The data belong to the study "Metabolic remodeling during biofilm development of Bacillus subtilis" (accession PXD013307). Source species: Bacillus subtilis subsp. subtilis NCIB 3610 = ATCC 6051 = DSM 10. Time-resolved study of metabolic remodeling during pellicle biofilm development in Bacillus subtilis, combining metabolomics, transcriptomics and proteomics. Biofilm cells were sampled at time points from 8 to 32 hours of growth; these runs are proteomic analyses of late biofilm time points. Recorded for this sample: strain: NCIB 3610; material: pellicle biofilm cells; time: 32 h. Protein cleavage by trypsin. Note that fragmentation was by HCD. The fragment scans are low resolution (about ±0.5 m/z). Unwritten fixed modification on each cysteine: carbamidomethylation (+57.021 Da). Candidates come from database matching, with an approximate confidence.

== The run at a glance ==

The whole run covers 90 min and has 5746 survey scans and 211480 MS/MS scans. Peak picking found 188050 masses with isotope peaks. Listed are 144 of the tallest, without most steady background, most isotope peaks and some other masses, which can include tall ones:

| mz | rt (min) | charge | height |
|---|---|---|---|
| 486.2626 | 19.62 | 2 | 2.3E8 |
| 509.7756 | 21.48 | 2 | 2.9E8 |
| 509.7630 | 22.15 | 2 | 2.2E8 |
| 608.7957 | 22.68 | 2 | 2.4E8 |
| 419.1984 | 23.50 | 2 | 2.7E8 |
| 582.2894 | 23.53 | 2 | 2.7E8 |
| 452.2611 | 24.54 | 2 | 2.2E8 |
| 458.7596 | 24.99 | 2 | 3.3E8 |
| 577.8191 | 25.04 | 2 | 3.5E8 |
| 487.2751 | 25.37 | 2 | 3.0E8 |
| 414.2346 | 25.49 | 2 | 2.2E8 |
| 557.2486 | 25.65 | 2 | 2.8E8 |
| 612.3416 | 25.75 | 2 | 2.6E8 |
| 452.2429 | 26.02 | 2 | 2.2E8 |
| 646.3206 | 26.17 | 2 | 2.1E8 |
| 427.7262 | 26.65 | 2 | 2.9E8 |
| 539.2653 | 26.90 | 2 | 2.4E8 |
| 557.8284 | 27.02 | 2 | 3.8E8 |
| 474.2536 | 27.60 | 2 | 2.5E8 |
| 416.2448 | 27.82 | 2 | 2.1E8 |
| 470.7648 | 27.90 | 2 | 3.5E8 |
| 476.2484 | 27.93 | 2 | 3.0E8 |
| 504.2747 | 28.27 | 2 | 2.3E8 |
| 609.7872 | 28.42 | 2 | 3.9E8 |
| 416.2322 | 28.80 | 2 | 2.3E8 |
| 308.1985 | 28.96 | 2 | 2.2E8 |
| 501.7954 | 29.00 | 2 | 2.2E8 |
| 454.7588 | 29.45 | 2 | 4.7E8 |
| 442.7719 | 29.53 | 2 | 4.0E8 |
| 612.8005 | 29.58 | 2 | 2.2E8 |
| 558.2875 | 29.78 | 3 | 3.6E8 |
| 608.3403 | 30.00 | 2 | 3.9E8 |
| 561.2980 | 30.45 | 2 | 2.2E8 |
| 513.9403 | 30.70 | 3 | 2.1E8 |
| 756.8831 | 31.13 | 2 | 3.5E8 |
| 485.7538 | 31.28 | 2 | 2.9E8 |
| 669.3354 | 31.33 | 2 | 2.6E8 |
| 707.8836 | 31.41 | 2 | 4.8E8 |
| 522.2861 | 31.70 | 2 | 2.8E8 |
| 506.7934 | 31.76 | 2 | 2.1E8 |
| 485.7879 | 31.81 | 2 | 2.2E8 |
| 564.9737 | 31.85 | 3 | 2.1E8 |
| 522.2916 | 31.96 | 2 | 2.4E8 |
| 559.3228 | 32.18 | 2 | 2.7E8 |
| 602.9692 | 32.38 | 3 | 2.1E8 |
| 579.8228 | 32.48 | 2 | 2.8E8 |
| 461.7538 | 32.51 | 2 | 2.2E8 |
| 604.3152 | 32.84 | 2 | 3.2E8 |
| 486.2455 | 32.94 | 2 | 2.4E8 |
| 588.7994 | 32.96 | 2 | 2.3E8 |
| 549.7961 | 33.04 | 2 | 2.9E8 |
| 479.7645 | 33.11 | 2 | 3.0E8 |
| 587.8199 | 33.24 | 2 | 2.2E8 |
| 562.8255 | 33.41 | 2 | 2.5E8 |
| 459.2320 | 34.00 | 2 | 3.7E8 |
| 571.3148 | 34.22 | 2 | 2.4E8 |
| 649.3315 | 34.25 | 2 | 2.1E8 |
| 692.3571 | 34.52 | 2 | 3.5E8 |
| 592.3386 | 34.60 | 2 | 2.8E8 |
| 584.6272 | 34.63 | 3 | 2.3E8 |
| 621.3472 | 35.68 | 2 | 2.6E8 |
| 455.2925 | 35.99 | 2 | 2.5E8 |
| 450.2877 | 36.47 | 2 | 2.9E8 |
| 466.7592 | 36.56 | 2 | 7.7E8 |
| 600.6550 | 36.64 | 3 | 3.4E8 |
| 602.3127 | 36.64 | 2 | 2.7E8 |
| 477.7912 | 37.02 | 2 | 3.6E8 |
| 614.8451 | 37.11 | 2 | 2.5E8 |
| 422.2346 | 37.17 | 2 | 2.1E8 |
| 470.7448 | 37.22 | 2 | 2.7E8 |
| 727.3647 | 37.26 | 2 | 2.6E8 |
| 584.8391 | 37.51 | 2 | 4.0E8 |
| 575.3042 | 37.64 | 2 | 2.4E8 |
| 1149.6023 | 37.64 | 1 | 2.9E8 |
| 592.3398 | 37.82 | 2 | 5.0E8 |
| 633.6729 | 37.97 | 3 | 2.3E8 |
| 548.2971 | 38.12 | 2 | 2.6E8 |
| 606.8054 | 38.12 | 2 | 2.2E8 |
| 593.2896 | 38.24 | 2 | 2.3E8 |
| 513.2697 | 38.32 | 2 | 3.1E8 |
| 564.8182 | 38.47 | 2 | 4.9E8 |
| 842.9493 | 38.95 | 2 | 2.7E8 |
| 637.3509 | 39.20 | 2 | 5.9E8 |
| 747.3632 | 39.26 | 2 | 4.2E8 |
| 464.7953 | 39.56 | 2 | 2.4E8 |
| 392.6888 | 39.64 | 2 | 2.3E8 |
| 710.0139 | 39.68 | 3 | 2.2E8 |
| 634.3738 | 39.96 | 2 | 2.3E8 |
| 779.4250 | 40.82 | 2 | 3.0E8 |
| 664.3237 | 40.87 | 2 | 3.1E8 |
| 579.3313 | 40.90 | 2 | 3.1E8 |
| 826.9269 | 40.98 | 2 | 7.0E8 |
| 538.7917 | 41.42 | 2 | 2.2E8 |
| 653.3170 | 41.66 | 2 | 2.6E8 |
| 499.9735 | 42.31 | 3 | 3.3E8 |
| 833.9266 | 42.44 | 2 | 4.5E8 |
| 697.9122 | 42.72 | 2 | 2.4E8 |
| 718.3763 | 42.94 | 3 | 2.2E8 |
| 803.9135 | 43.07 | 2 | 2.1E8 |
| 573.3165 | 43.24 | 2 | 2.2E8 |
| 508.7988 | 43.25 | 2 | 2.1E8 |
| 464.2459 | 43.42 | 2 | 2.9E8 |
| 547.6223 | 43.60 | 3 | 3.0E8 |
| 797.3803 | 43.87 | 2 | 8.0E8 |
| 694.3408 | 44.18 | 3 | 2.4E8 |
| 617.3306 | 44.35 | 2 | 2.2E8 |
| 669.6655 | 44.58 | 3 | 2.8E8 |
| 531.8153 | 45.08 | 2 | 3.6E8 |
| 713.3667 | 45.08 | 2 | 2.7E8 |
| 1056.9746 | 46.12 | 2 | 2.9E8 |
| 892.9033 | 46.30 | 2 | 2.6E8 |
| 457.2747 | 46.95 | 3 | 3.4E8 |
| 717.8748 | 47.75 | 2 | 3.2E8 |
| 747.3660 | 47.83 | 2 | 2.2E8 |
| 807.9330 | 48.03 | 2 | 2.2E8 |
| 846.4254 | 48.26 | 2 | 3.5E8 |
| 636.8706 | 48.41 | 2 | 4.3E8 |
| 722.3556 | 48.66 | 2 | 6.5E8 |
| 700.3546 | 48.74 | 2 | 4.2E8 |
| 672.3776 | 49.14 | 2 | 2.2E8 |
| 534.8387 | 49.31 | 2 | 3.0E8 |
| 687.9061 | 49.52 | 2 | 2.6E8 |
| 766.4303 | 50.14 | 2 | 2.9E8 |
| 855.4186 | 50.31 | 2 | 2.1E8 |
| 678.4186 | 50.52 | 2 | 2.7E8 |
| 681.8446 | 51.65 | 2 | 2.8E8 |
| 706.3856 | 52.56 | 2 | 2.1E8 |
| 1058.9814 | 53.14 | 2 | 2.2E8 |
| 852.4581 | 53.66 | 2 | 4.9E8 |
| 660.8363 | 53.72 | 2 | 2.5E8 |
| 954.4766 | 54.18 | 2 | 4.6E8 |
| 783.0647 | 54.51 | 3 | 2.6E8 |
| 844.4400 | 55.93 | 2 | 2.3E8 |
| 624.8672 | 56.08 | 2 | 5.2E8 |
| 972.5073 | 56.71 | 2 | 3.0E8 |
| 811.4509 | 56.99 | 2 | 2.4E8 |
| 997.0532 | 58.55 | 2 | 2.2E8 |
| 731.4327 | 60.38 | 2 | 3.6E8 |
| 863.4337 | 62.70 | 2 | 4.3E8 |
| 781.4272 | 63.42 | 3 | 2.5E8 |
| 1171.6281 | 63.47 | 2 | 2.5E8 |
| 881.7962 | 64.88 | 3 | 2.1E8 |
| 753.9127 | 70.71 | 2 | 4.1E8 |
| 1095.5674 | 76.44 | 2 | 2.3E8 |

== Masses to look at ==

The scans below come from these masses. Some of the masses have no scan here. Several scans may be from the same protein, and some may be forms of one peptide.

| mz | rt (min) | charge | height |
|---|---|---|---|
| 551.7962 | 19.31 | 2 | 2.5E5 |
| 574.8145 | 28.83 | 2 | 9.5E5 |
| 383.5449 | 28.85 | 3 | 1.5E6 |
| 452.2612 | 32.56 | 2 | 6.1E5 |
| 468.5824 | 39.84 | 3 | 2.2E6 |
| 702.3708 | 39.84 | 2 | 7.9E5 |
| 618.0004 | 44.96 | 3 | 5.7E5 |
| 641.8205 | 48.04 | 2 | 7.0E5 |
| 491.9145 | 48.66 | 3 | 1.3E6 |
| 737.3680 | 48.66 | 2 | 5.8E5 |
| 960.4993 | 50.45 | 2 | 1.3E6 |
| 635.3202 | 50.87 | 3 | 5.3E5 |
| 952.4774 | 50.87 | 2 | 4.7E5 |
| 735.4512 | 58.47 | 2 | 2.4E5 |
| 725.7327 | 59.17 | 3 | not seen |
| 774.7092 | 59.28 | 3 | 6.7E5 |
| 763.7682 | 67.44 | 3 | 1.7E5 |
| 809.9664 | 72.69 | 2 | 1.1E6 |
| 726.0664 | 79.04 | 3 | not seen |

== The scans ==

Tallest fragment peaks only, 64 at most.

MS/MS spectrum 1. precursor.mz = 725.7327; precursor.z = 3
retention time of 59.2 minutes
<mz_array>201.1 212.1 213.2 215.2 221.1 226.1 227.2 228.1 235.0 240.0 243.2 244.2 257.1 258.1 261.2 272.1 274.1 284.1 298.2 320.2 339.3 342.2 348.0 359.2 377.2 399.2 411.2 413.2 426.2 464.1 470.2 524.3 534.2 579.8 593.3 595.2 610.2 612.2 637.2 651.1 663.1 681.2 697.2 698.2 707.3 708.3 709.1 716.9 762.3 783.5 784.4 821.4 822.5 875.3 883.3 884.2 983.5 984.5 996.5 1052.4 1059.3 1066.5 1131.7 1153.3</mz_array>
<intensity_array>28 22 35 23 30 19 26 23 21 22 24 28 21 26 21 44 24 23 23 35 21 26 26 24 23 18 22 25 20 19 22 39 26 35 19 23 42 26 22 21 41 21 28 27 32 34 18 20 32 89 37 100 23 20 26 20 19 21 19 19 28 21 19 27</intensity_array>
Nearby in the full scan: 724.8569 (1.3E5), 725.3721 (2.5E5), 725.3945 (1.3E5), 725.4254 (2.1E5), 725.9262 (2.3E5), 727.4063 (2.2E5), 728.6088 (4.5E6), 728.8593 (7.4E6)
Explained peaks: 272.1 (y2 +PR), 257.1 (y4^2 +LQ), 610.2 (y5 +P), 821.4 (y7 +PN), 411.2 (y7^2), 1066.5 (y9 +NM), 227.2 (b2 +LL), 298.2 (b3 +A), 413.2 (b4 +D), 470.2 (b5 +G), 697.2 (b7 +VK), 883.3 (b9 +AD), 996.5 (b10 +I), 612.2 (b12^2 +LN), 783.5 (b15^2 +MPN), 593.3 (y5-17), 822.5 (y7 M+1)
Sequence: LLADGVKADILNMPNPLQPR, 55%; else LLADGVQADILNMPNPLQPR, 35%
The evidence is split between these peptides.

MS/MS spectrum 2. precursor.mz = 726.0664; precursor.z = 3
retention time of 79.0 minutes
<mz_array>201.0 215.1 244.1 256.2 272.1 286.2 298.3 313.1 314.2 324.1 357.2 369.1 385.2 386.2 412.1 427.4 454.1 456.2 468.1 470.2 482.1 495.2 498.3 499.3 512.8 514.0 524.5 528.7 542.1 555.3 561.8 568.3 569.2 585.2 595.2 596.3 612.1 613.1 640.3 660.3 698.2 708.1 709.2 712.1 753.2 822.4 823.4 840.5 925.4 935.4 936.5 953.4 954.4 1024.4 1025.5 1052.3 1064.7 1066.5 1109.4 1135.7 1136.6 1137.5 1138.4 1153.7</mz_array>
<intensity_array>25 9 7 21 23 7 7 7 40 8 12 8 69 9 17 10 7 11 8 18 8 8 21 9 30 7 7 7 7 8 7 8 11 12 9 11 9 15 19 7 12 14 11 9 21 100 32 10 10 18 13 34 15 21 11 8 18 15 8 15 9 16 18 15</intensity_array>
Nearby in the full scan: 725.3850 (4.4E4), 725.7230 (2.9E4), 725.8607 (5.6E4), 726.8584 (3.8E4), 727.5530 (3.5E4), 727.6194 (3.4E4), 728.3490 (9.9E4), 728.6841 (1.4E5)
Explained peaks: 272.1 (y2 +PR), 822.4 (y7), 953.4 (y8 +M), 298.3 (b3 +LLA), 470.2 (b5 +DG), 569.2 (b6 +V), 1109.4 (b11), 555.3 (b11^2), 495.2 (y4-18), 935.4 (y8-18), 385.2 (b8^2 or a4), 823.4 (y7 M+1), 936.5 (y8-18 M+1), 954.4 (y8 M+1)
Sequence: LLADGVKADILNMPN[+0.9840]PLQPR, 45%; else LLADGVKADILNMPNPLQ[+0.9840]PR, 45%
The doubt is over which residue is modified.

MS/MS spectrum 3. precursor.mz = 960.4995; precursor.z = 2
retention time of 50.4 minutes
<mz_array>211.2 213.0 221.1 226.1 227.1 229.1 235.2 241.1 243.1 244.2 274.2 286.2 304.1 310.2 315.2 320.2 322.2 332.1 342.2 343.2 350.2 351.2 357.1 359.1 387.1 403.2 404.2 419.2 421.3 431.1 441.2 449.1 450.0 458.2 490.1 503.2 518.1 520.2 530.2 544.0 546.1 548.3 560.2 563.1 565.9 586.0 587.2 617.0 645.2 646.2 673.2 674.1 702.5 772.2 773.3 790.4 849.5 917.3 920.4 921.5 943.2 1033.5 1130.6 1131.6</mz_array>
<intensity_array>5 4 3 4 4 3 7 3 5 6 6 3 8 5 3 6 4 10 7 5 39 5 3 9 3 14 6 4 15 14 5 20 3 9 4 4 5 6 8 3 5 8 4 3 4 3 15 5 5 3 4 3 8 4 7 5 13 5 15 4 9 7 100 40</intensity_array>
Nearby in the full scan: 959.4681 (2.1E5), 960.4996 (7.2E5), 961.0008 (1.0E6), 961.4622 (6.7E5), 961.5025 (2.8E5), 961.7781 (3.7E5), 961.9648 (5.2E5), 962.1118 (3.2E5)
Explained peaks: 274.2 (y2 +VR), 387.1 (y3 +I), 458.2 (y4 +A), 587.2 (y5 +E), 702.5 (y6 +D), 849.5 (y7 +F), 920.4 (y8 +A), 1033.5 (y9 +I), 1130.6 (y10 +P), 350.2 (b3 +EGY), 449.1 (b4 +V), 548.3 (b5 +V), 790.4 (b7 +NQ), 441.2 (y4-17), 332.1 (b3-18), 431.1 (b4-18), 530.2 (b5-18), 645.2 (b6-17), 772.2 (b7-18), 773.3 (b7-17), 322.2 (a3), 421.3 (a4), 520.2 (a5), 351.2 (b3 M+1), 450.0 (b4 M+1), 921.5 (y8 M+1), 1131.6 (y10 M+1)
Sequence: EGYVVNQPIAFDEAIVR, 99%

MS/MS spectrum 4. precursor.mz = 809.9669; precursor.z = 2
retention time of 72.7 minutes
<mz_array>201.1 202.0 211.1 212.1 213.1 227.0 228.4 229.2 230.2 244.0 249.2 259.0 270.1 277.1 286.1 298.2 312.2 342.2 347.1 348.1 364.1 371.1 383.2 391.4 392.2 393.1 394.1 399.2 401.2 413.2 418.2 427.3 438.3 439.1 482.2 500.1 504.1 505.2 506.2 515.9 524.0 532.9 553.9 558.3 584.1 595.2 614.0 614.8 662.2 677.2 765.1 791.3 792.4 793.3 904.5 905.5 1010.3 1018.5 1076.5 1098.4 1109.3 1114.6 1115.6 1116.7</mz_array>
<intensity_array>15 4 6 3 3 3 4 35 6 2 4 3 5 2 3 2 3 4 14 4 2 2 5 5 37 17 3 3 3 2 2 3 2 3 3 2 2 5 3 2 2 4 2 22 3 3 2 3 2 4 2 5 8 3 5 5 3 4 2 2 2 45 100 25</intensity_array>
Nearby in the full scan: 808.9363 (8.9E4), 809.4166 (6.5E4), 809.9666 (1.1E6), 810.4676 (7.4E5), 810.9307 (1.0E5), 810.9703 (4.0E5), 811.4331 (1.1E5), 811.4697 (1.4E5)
Explained peaks: 904.5 (y7), 1114.6 (y9 +PL), 558.3 (y9^2), 229.2 (b2 +DL), 392.2 (b3 +Y), 505.2 (b4 +I), 211.1 (b2-18), 201.1 (a2), 364.1 (a3)
Sequence: DLYIPLINFELLR, 99%

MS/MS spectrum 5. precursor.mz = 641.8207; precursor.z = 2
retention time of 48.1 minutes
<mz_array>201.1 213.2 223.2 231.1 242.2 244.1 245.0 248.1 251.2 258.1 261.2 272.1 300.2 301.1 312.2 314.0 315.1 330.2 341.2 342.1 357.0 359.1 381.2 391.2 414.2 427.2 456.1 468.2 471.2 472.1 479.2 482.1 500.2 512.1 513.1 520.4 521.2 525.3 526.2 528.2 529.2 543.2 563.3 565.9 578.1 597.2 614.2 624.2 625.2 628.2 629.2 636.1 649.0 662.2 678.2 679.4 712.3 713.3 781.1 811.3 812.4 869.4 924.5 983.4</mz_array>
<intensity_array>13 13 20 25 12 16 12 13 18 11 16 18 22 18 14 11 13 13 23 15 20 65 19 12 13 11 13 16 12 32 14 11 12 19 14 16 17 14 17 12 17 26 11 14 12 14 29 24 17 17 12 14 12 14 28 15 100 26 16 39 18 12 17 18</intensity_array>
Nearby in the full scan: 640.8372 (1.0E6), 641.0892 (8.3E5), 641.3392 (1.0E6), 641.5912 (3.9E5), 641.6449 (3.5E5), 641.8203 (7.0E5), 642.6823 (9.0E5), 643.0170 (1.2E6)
Explained peaks: 381.2 (y3 +FSK), 468.2 (y4 +S), 712.3 (y6 +PF), 811.3 (y7 +V), 924.5 (y8 +I), 231.1 (b2 +DD), 359.1 (b3 +Q), 472.1 (b4 +I), 597.2 (y5-18), 713.3 (y6 M+1), 812.4 (y7 M+1)
Sequence: DDQIVPFSFSK, 85%

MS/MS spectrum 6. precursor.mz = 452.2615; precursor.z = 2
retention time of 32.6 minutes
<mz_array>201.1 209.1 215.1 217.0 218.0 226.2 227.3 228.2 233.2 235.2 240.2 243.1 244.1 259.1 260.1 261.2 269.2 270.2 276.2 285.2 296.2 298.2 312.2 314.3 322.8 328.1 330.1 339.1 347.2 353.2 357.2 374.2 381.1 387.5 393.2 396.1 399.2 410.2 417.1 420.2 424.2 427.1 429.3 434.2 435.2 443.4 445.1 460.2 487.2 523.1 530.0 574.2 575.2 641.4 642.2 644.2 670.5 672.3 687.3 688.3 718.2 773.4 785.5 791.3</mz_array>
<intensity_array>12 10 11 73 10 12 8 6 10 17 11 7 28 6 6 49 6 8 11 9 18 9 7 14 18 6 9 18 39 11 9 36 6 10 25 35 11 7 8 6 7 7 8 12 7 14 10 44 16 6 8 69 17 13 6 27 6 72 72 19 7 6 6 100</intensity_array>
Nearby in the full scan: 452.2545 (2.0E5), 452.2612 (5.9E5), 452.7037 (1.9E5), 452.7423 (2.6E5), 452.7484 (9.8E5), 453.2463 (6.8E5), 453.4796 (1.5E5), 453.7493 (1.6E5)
Explained peaks: 261.2 (y2 +NK), 374.2 (y3 +L), 487.2 (y4 +I), 574.2 (y5 +S), 687.3 (y6 +I), 217.0 (b2 +SE), 330.1 (b3 +I), 417.1 (b4 +S), 243.1 (y2-18), 357.2 (y3-17), 312.2 (b3-18), 399.2 (b4-18), 244.1 (y2-17 or y4^2), 443.4 (prec-18^2), 575.2 (y5 M+1), 688.3 (y6 M+1)
Sequence: SEISILNK, 99%

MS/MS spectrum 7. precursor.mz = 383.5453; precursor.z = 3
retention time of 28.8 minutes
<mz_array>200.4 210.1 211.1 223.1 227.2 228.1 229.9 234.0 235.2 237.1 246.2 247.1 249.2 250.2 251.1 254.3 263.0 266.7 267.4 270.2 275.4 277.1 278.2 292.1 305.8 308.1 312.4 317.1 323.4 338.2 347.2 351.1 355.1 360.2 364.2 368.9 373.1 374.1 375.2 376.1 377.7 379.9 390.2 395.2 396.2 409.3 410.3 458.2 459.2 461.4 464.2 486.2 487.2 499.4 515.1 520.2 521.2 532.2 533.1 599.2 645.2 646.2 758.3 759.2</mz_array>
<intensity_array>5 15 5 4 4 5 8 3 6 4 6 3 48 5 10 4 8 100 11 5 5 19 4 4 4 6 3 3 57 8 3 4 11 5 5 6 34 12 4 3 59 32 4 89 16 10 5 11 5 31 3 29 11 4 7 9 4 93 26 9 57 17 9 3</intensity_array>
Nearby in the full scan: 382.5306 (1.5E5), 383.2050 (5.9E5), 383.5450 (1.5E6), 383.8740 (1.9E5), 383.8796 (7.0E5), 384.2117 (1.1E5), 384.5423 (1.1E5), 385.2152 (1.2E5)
Explained peaks: 338.2 (y2 +YR), 395.2 (y3 +G), 532.2 (y4 +H), 266.7 (y4^2), 645.2 (y5 +I), 323.4 (y5^2), 758.3 (y6 +I), 379.9 (y6^2), 461.4 (y7^2 +Y), 228.1 (b2 +QV), 210.1 (b2-18), 373.1 (b3-18), 486.2 (b4-18), 599.2 (b5-18), 396.2 (y3 M+1), 487.2 (b4-18 M+1), 533.1 (y4 M+1), 646.2 (y5 M+1), 759.2 (y6 M+1)
Sequence: QVYIIHGYR, 99%

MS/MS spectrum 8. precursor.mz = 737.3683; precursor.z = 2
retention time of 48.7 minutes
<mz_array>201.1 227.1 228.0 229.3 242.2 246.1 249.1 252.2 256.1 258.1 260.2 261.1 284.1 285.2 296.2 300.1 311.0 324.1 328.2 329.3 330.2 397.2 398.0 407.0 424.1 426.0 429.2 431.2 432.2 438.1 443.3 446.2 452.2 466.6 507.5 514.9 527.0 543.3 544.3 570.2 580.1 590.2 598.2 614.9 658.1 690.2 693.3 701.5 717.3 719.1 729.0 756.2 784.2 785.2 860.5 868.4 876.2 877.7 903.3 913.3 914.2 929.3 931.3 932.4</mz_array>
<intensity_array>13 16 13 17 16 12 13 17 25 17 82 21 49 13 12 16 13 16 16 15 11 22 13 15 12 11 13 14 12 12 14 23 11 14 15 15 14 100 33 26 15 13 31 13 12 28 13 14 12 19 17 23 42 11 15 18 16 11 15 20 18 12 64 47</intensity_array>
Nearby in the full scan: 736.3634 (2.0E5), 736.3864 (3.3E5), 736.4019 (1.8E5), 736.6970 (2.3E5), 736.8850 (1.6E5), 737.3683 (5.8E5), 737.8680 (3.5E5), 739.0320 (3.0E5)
Explained peaks: 260.2 (y2 +LK), 446.2 (y3 +W), 543.3 (y4 +P), 690.2 (y5 +F), 614.9 (y9^2), 246.1 (b3 +ASS), 598.2 (b6 +TNH), 784.2 (b7 +W), 931.3 (b8 +F), 242.2 (y2-18), 429.2 (y3-17), 913.3 (b8-18), 544.3 (y4 M+1), 785.2 (b7 M+1), 932.4 (b8 M+1)
Sequence: ASSTNHWFPWLK, 99%

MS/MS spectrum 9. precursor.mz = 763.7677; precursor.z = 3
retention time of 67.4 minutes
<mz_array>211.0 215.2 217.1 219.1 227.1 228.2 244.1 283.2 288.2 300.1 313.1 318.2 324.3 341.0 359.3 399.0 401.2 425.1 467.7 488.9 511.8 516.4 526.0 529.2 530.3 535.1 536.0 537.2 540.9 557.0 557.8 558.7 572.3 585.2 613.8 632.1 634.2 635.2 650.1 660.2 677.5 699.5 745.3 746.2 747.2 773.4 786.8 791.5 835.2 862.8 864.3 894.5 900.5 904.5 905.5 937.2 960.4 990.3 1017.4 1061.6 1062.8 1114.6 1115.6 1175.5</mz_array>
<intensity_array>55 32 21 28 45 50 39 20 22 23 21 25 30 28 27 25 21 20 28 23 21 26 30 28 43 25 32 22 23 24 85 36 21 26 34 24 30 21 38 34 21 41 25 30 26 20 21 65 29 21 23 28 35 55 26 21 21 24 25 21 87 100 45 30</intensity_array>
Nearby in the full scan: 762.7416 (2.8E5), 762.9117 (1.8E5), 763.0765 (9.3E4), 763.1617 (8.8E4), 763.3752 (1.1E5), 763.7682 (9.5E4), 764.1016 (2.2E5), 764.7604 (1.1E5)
Relative to scan 4, the neutral mass is about 670.36 Da heavier. Shared peaks include scan 4's y7, y9 and y9^2. Moved by the same mass: scan 4's b4 to 1175.5 (b10 here).
Explained peaks: 288.2 (y2 +LR), 401.2 (y3 +L), 530.3 (y4 +E), 677.5 (y5 +F), 791.5 (y6 +N), 904.5 (y7 +I), 1017.4 (y8 +L), 1114.6 (y9 +P), 557.8 (y9^2), 228.2 (b2 +LN), 341.0 (b3 +L), 1175.5 (b10), 773.4 (y6-18), 313.1 (a3), 905.5 (y7 M+1), 1115.6 (y9 M+1)
Sequence: LNLSDKDLYIPLINFELLR, 99%

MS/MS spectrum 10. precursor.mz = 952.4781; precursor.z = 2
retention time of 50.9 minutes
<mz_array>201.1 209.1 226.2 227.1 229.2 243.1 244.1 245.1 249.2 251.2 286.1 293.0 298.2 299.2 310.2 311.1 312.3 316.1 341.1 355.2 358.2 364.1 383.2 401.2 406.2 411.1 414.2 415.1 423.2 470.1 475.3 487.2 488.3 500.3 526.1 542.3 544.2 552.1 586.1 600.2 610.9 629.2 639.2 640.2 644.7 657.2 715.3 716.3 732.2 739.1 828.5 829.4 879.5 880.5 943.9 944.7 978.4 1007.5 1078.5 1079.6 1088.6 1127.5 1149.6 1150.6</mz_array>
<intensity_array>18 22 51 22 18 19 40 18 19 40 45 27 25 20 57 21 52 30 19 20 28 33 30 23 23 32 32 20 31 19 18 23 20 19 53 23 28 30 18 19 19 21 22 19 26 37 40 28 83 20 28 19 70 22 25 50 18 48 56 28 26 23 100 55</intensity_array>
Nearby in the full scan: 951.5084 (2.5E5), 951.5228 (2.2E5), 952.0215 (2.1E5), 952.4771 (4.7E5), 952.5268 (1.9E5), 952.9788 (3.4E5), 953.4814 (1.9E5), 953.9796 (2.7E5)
Explained peaks: 310.2 (y2 +YK), 423.2 (y3 +L), 552.1 (y4 +E), 715.3 (y5 +Y), 828.5 (y6 +L), 244.1 (b2 +DK), 358.2 (b3 +N), 487.2 (b4 +E), 879.5 (b14^2), 406.2 (y3-17), 341.1 (b3-17), 470.1 (b4-17)
Sequence: DKNEQYANILYELYK, 65%; else DKNEQYANIIYELYK, 35%
The I/L forms fit the peaks equally well.

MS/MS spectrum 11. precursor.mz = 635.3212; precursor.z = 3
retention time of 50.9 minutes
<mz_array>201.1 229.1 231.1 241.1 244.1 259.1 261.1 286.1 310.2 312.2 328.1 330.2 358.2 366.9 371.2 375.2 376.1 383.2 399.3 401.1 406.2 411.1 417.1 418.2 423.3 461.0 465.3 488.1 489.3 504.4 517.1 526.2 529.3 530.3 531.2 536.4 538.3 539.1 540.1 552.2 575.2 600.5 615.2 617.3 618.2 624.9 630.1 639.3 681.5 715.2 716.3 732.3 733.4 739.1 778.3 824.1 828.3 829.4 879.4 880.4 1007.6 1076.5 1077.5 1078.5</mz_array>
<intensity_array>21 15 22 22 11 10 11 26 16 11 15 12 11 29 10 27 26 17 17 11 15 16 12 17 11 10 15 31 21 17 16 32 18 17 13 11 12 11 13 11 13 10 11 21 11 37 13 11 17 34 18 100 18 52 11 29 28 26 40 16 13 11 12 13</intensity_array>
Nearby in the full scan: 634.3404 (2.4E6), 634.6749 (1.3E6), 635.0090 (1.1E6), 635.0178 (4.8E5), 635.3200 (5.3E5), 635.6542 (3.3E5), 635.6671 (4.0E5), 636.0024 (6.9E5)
Explained peaks: 310.2 (y2 +YK), 423.3 (y3 +L), 552.2 (y4 +E), 715.2 (y5 +Y), 828.3 (y6 +L), 244.1 (b2 +DK), 358.2 (b3 +N), 615.2 (b5 +EQ), 778.3 (b6 +Y), 1076.5 (b9 +ANI), 879.4 (b14^2), 732.3 (b12-18^2), 330.2 (a3), 716.3 (y5 M+1)
Sequence: DKNEQYANILYELYK, 65%; else DKNEQYANIIYELYK, 35%
The I/L forms fit the peaks equally well.

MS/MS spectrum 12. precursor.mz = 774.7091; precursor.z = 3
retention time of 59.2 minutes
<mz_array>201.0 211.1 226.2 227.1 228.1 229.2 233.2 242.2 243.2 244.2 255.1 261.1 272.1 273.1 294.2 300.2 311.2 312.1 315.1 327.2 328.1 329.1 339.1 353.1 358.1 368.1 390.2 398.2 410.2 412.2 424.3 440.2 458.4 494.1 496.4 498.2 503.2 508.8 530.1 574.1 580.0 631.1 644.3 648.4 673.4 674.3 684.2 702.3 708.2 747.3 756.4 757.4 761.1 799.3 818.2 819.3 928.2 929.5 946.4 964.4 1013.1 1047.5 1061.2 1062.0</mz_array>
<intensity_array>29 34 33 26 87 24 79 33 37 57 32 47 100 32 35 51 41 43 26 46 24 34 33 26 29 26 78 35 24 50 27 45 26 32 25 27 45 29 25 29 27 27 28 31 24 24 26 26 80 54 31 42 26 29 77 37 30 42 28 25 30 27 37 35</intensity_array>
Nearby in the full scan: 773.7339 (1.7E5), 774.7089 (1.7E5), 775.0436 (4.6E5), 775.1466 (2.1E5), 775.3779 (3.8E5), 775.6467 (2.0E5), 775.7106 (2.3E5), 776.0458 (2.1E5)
Explained peaks: 412.2 (y3 +HQK), 818.2 (y7), 946.4 (y8 +Q), 1047.5 (y9 +T), 1013.1 (y17^2), 708.2 (y18^3 +P), 201.0 (b2 +SL), 819.3 (y7 M+1)
Sequence: SLPTLQMLDEFTQGSFDHQK, 90%

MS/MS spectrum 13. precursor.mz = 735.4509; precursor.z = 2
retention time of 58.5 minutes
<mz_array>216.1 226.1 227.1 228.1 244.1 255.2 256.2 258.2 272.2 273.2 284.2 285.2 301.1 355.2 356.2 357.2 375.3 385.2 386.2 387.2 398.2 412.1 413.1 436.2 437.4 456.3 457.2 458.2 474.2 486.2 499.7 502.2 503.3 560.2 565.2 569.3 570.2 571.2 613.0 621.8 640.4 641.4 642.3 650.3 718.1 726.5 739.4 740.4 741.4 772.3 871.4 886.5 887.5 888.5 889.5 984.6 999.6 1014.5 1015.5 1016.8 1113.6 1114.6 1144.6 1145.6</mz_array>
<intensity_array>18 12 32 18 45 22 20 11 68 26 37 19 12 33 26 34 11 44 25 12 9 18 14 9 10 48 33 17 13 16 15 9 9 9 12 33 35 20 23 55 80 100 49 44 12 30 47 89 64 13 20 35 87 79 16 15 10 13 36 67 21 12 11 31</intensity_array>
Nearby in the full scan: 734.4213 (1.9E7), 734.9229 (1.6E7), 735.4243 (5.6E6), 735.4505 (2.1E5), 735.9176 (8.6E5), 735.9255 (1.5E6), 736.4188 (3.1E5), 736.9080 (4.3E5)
Explained peaks: no assignments
Sequence: unidentified

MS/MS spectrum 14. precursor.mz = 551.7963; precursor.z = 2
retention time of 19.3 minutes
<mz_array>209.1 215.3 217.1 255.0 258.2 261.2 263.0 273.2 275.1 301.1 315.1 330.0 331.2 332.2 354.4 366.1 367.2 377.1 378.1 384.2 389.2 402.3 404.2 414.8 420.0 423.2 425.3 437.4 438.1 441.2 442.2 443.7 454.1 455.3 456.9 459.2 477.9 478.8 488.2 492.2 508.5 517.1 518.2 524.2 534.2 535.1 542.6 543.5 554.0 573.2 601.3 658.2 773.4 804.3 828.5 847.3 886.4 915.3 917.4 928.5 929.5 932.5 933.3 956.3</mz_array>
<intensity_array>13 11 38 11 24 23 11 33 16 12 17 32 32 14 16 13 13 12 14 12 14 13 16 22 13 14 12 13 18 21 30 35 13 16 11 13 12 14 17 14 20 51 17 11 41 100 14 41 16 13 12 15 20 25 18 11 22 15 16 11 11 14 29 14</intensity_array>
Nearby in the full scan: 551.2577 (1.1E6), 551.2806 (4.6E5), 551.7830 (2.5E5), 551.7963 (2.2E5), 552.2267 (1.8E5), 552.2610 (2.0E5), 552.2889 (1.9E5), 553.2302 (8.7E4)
Explained peaks: 275.1 (y2 +QK), 389.2 (y3 +N), 773.4 (y6 +DRL), 886.4 (y7 +I), 443.7 (y7^2), 508.5 (y8^2 +E), 217.1 (b2 +SE), 601.3 (b5 +IDR), 828.5 (b7 +LN), 956.3 (b8 +Q), 330.0 (b3 or y5^2)
Sequence: SEIDRLNQK, 99%

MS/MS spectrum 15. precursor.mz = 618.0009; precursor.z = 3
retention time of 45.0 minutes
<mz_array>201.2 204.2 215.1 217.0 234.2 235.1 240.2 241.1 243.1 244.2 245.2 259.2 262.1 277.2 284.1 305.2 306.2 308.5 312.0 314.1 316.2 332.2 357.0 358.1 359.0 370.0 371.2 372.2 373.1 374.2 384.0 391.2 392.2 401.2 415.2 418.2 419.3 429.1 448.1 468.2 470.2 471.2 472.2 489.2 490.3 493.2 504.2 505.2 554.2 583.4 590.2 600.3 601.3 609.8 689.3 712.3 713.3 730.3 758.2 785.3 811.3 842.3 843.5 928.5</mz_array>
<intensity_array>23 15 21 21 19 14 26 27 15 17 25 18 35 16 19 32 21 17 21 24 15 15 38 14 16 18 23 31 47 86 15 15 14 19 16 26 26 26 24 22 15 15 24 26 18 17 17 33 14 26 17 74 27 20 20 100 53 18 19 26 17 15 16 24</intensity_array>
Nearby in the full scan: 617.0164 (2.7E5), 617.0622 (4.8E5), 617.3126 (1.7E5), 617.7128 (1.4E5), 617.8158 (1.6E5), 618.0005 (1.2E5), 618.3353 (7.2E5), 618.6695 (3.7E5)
Relative to scan 5, this peptide measures about 569.35 Da heavier. The peaks in common include scan 5's y4, y6 and y7. Shifted by that mass: that scan's b3 to 928.5 (b9 here).
Explained peaks: 234.2 (y2 +SK), 468.2 (y4 +SF), 712.3 (y6 +PF), 357.0 (y6^2), 811.3 (y7 +V), 284.1 (b3 +AVI), 928.5 (b9), 713.3 (y6 M+1)
Sequence: AVIASKDDQIVPFSFSK, 95%

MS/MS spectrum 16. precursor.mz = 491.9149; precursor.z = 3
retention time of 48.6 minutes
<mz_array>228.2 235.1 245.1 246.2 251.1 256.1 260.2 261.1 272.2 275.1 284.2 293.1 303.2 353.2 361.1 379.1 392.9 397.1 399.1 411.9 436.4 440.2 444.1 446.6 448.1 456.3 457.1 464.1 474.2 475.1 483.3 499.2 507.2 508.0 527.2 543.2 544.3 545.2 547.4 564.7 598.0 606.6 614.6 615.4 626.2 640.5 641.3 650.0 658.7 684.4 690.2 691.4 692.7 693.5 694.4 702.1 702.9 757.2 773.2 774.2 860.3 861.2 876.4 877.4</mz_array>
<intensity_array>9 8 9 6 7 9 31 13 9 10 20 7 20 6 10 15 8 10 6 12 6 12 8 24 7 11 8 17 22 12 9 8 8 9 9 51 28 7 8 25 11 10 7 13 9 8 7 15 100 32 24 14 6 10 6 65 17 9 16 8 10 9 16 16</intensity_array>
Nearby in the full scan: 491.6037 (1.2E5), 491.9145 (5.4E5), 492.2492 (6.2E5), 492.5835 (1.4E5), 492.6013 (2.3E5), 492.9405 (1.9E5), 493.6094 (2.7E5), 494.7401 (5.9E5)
Same neutral mass as scan 8, in a different charge state and at about the same time. Shared peaks include scan 8's y2, y4, y5 and y9^2.
Explained peaks: 260.2 (y2 +LK), 543.2 (y4 +PW), 272.2 (y4^2), 690.2 (y5 +F), 876.4 (y6 +W), 507.2 (y7^2 +H), 564.7 (y8^2 +N), 614.6 (y9^2 +T), 658.7 (y10^2 +S), 702.1 (y11^2 +S), 392.9 (b7^2), 444.1 (b5-17), 691.4 (y5 M+1)
Sequence: ASSTNHWFPWLK, 99%

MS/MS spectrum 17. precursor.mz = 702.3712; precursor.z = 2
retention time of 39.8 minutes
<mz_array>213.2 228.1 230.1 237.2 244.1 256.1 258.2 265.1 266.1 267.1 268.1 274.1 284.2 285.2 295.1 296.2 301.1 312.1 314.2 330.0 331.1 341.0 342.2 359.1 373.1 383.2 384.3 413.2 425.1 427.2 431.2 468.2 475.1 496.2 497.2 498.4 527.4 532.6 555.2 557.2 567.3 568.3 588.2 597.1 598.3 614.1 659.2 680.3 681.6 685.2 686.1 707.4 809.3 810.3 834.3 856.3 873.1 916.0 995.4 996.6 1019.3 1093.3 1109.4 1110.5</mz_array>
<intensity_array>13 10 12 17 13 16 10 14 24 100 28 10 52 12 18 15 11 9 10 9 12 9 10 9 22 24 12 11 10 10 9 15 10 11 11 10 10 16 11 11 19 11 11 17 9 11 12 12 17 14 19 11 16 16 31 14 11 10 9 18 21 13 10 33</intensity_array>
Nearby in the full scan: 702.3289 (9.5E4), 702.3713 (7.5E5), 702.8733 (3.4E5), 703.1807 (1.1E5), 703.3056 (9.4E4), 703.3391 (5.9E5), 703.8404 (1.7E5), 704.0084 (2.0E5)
Explained peaks: 284.2 (y2 +HK), 383.2 (y3 +V), 496.2 (y4 +I), 567.3 (y5 +A), 680.3 (y6 +L), 995.4 (y9 +GEE), 1109.4 (y10 +N), 555.2 (y10^2), 295.1 (b2 +FF), 266.1 (y2-18), 267.1 (a2), 809.3 (y7 or a7)
Sequence: FFNGEELAIVHK, 99%

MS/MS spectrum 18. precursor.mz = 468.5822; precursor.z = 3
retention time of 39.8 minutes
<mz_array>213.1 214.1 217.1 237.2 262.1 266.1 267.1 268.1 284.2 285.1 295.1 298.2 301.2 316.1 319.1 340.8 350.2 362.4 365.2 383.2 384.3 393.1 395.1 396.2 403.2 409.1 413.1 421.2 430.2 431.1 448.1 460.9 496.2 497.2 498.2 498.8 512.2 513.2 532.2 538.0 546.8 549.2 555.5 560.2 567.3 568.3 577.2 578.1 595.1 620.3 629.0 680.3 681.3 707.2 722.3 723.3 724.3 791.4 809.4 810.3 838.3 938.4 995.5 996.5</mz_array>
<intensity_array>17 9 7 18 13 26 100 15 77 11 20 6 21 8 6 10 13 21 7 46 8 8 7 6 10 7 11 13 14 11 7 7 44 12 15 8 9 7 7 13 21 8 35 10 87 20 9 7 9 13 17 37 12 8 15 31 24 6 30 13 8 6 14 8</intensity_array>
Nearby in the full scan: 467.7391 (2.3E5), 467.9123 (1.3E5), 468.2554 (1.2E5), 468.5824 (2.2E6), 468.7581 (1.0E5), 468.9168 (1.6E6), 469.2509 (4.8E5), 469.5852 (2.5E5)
Same neutral mass as scan 17, in a different charge state and at about the same time. The peaks in common include that scan's b2, y2, y3, y4, y5, y6, y9 and y10^2.
Explained peaks: 284.2 (y2 +HK), 383.2 (y3 +V), 496.2 (y4 +I), 567.3 (y5 +A), 680.3 (y6 +L), 340.8 (y6^2), 809.4 (y7 +E), 938.4 (y8 +E), 995.5 (y9 +G), 498.2 (y9^2), 555.5 (y10^2 +N), 629.0 (y11^2 +F), 295.1 (b2 +FF), 409.1 (b3 +N), 595.1 (b5 +GE), 266.1 (y2-18), 365.2 (y3-18), 549.2 (y5-18), 791.4 (y7-18), 460.9 (y8-18^2), 448.1 (b4-18), 577.2 (b5-18), 267.1 (a2), 384.3 (y3 M+1), 497.2 (y4 M+1), 568.3 (y5 M+1), 681.3 (y6 M+1), 810.3 (y7 M+1), 996.5 (y9 M+1)
Sequence: FFNGEELAIVHK, 99%

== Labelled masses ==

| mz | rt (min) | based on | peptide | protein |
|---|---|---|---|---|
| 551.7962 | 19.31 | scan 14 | SEIDRLNQK | ylxF |
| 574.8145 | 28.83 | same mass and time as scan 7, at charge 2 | QVYIIHGYR | ydeN |
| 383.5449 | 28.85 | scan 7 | QVYIIHGYR | ydeN |
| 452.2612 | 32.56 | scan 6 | SEISILNK | ylxF |
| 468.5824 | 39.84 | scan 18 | FFNGEELAIVHK | yorC |
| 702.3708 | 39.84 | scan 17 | FFNGEELAIVHK | yorC |
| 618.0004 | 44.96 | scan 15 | AVIASKDDQIVPFSFSK | ydeN |
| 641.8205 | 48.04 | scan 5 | DDQIVPFSFSK | ydeN |
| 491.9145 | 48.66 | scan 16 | ASSTNHWFPWLK | ydeN |
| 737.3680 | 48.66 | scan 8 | ASSTNHWFPWLK | ydeN |
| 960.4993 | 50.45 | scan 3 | EGYVVNQPIAFDEAIVR | yorC |
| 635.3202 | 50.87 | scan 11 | DKNEQYANILYELYK (I or L uncertain) | yorC |
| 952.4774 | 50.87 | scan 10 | DKNEQYANILYELYK (I or L uncertain) | yorC |
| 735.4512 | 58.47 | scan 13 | not assigned | - |
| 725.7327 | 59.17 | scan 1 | LLADGVKADILNMPNPLQPR (uncertain) | a variant or close relative of ydeN, if the peptide is right |
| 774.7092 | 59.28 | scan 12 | SLPTLQMLDEFTQGSFDHQK | ydeN |
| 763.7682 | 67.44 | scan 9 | LNLSDKDLYIPLINFELLR | yorC |
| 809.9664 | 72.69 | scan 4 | DLYIPLINFELLR | yorC |
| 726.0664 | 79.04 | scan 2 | LLADGVKADILNMPN[+0.9840]PLQPR (site uncertain) | a variant or close relative of ydeN |

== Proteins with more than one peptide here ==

- Scans 2, 5, 7, 8, 12, 15 and 16: 6 peptides of Putative hydrolase YdeN (ydeN, P96671) or of its close relatives. Scan 1 may belong here too.
- Scans 3, 4, 9, 10, 11, 17 and 18: 5 peptides of SPbeta prophage-derived uncharacterized protein YorC (yorC, O31910). These scans cover residues 20-53 and 65-93 of its 126 residues.
- Scans 6 and 14: 2 peptides of FlaA locus 22.9 kDa protein (ylxF, P23454). These scans cover residues 88-95 and 102-110 of its 204 residues.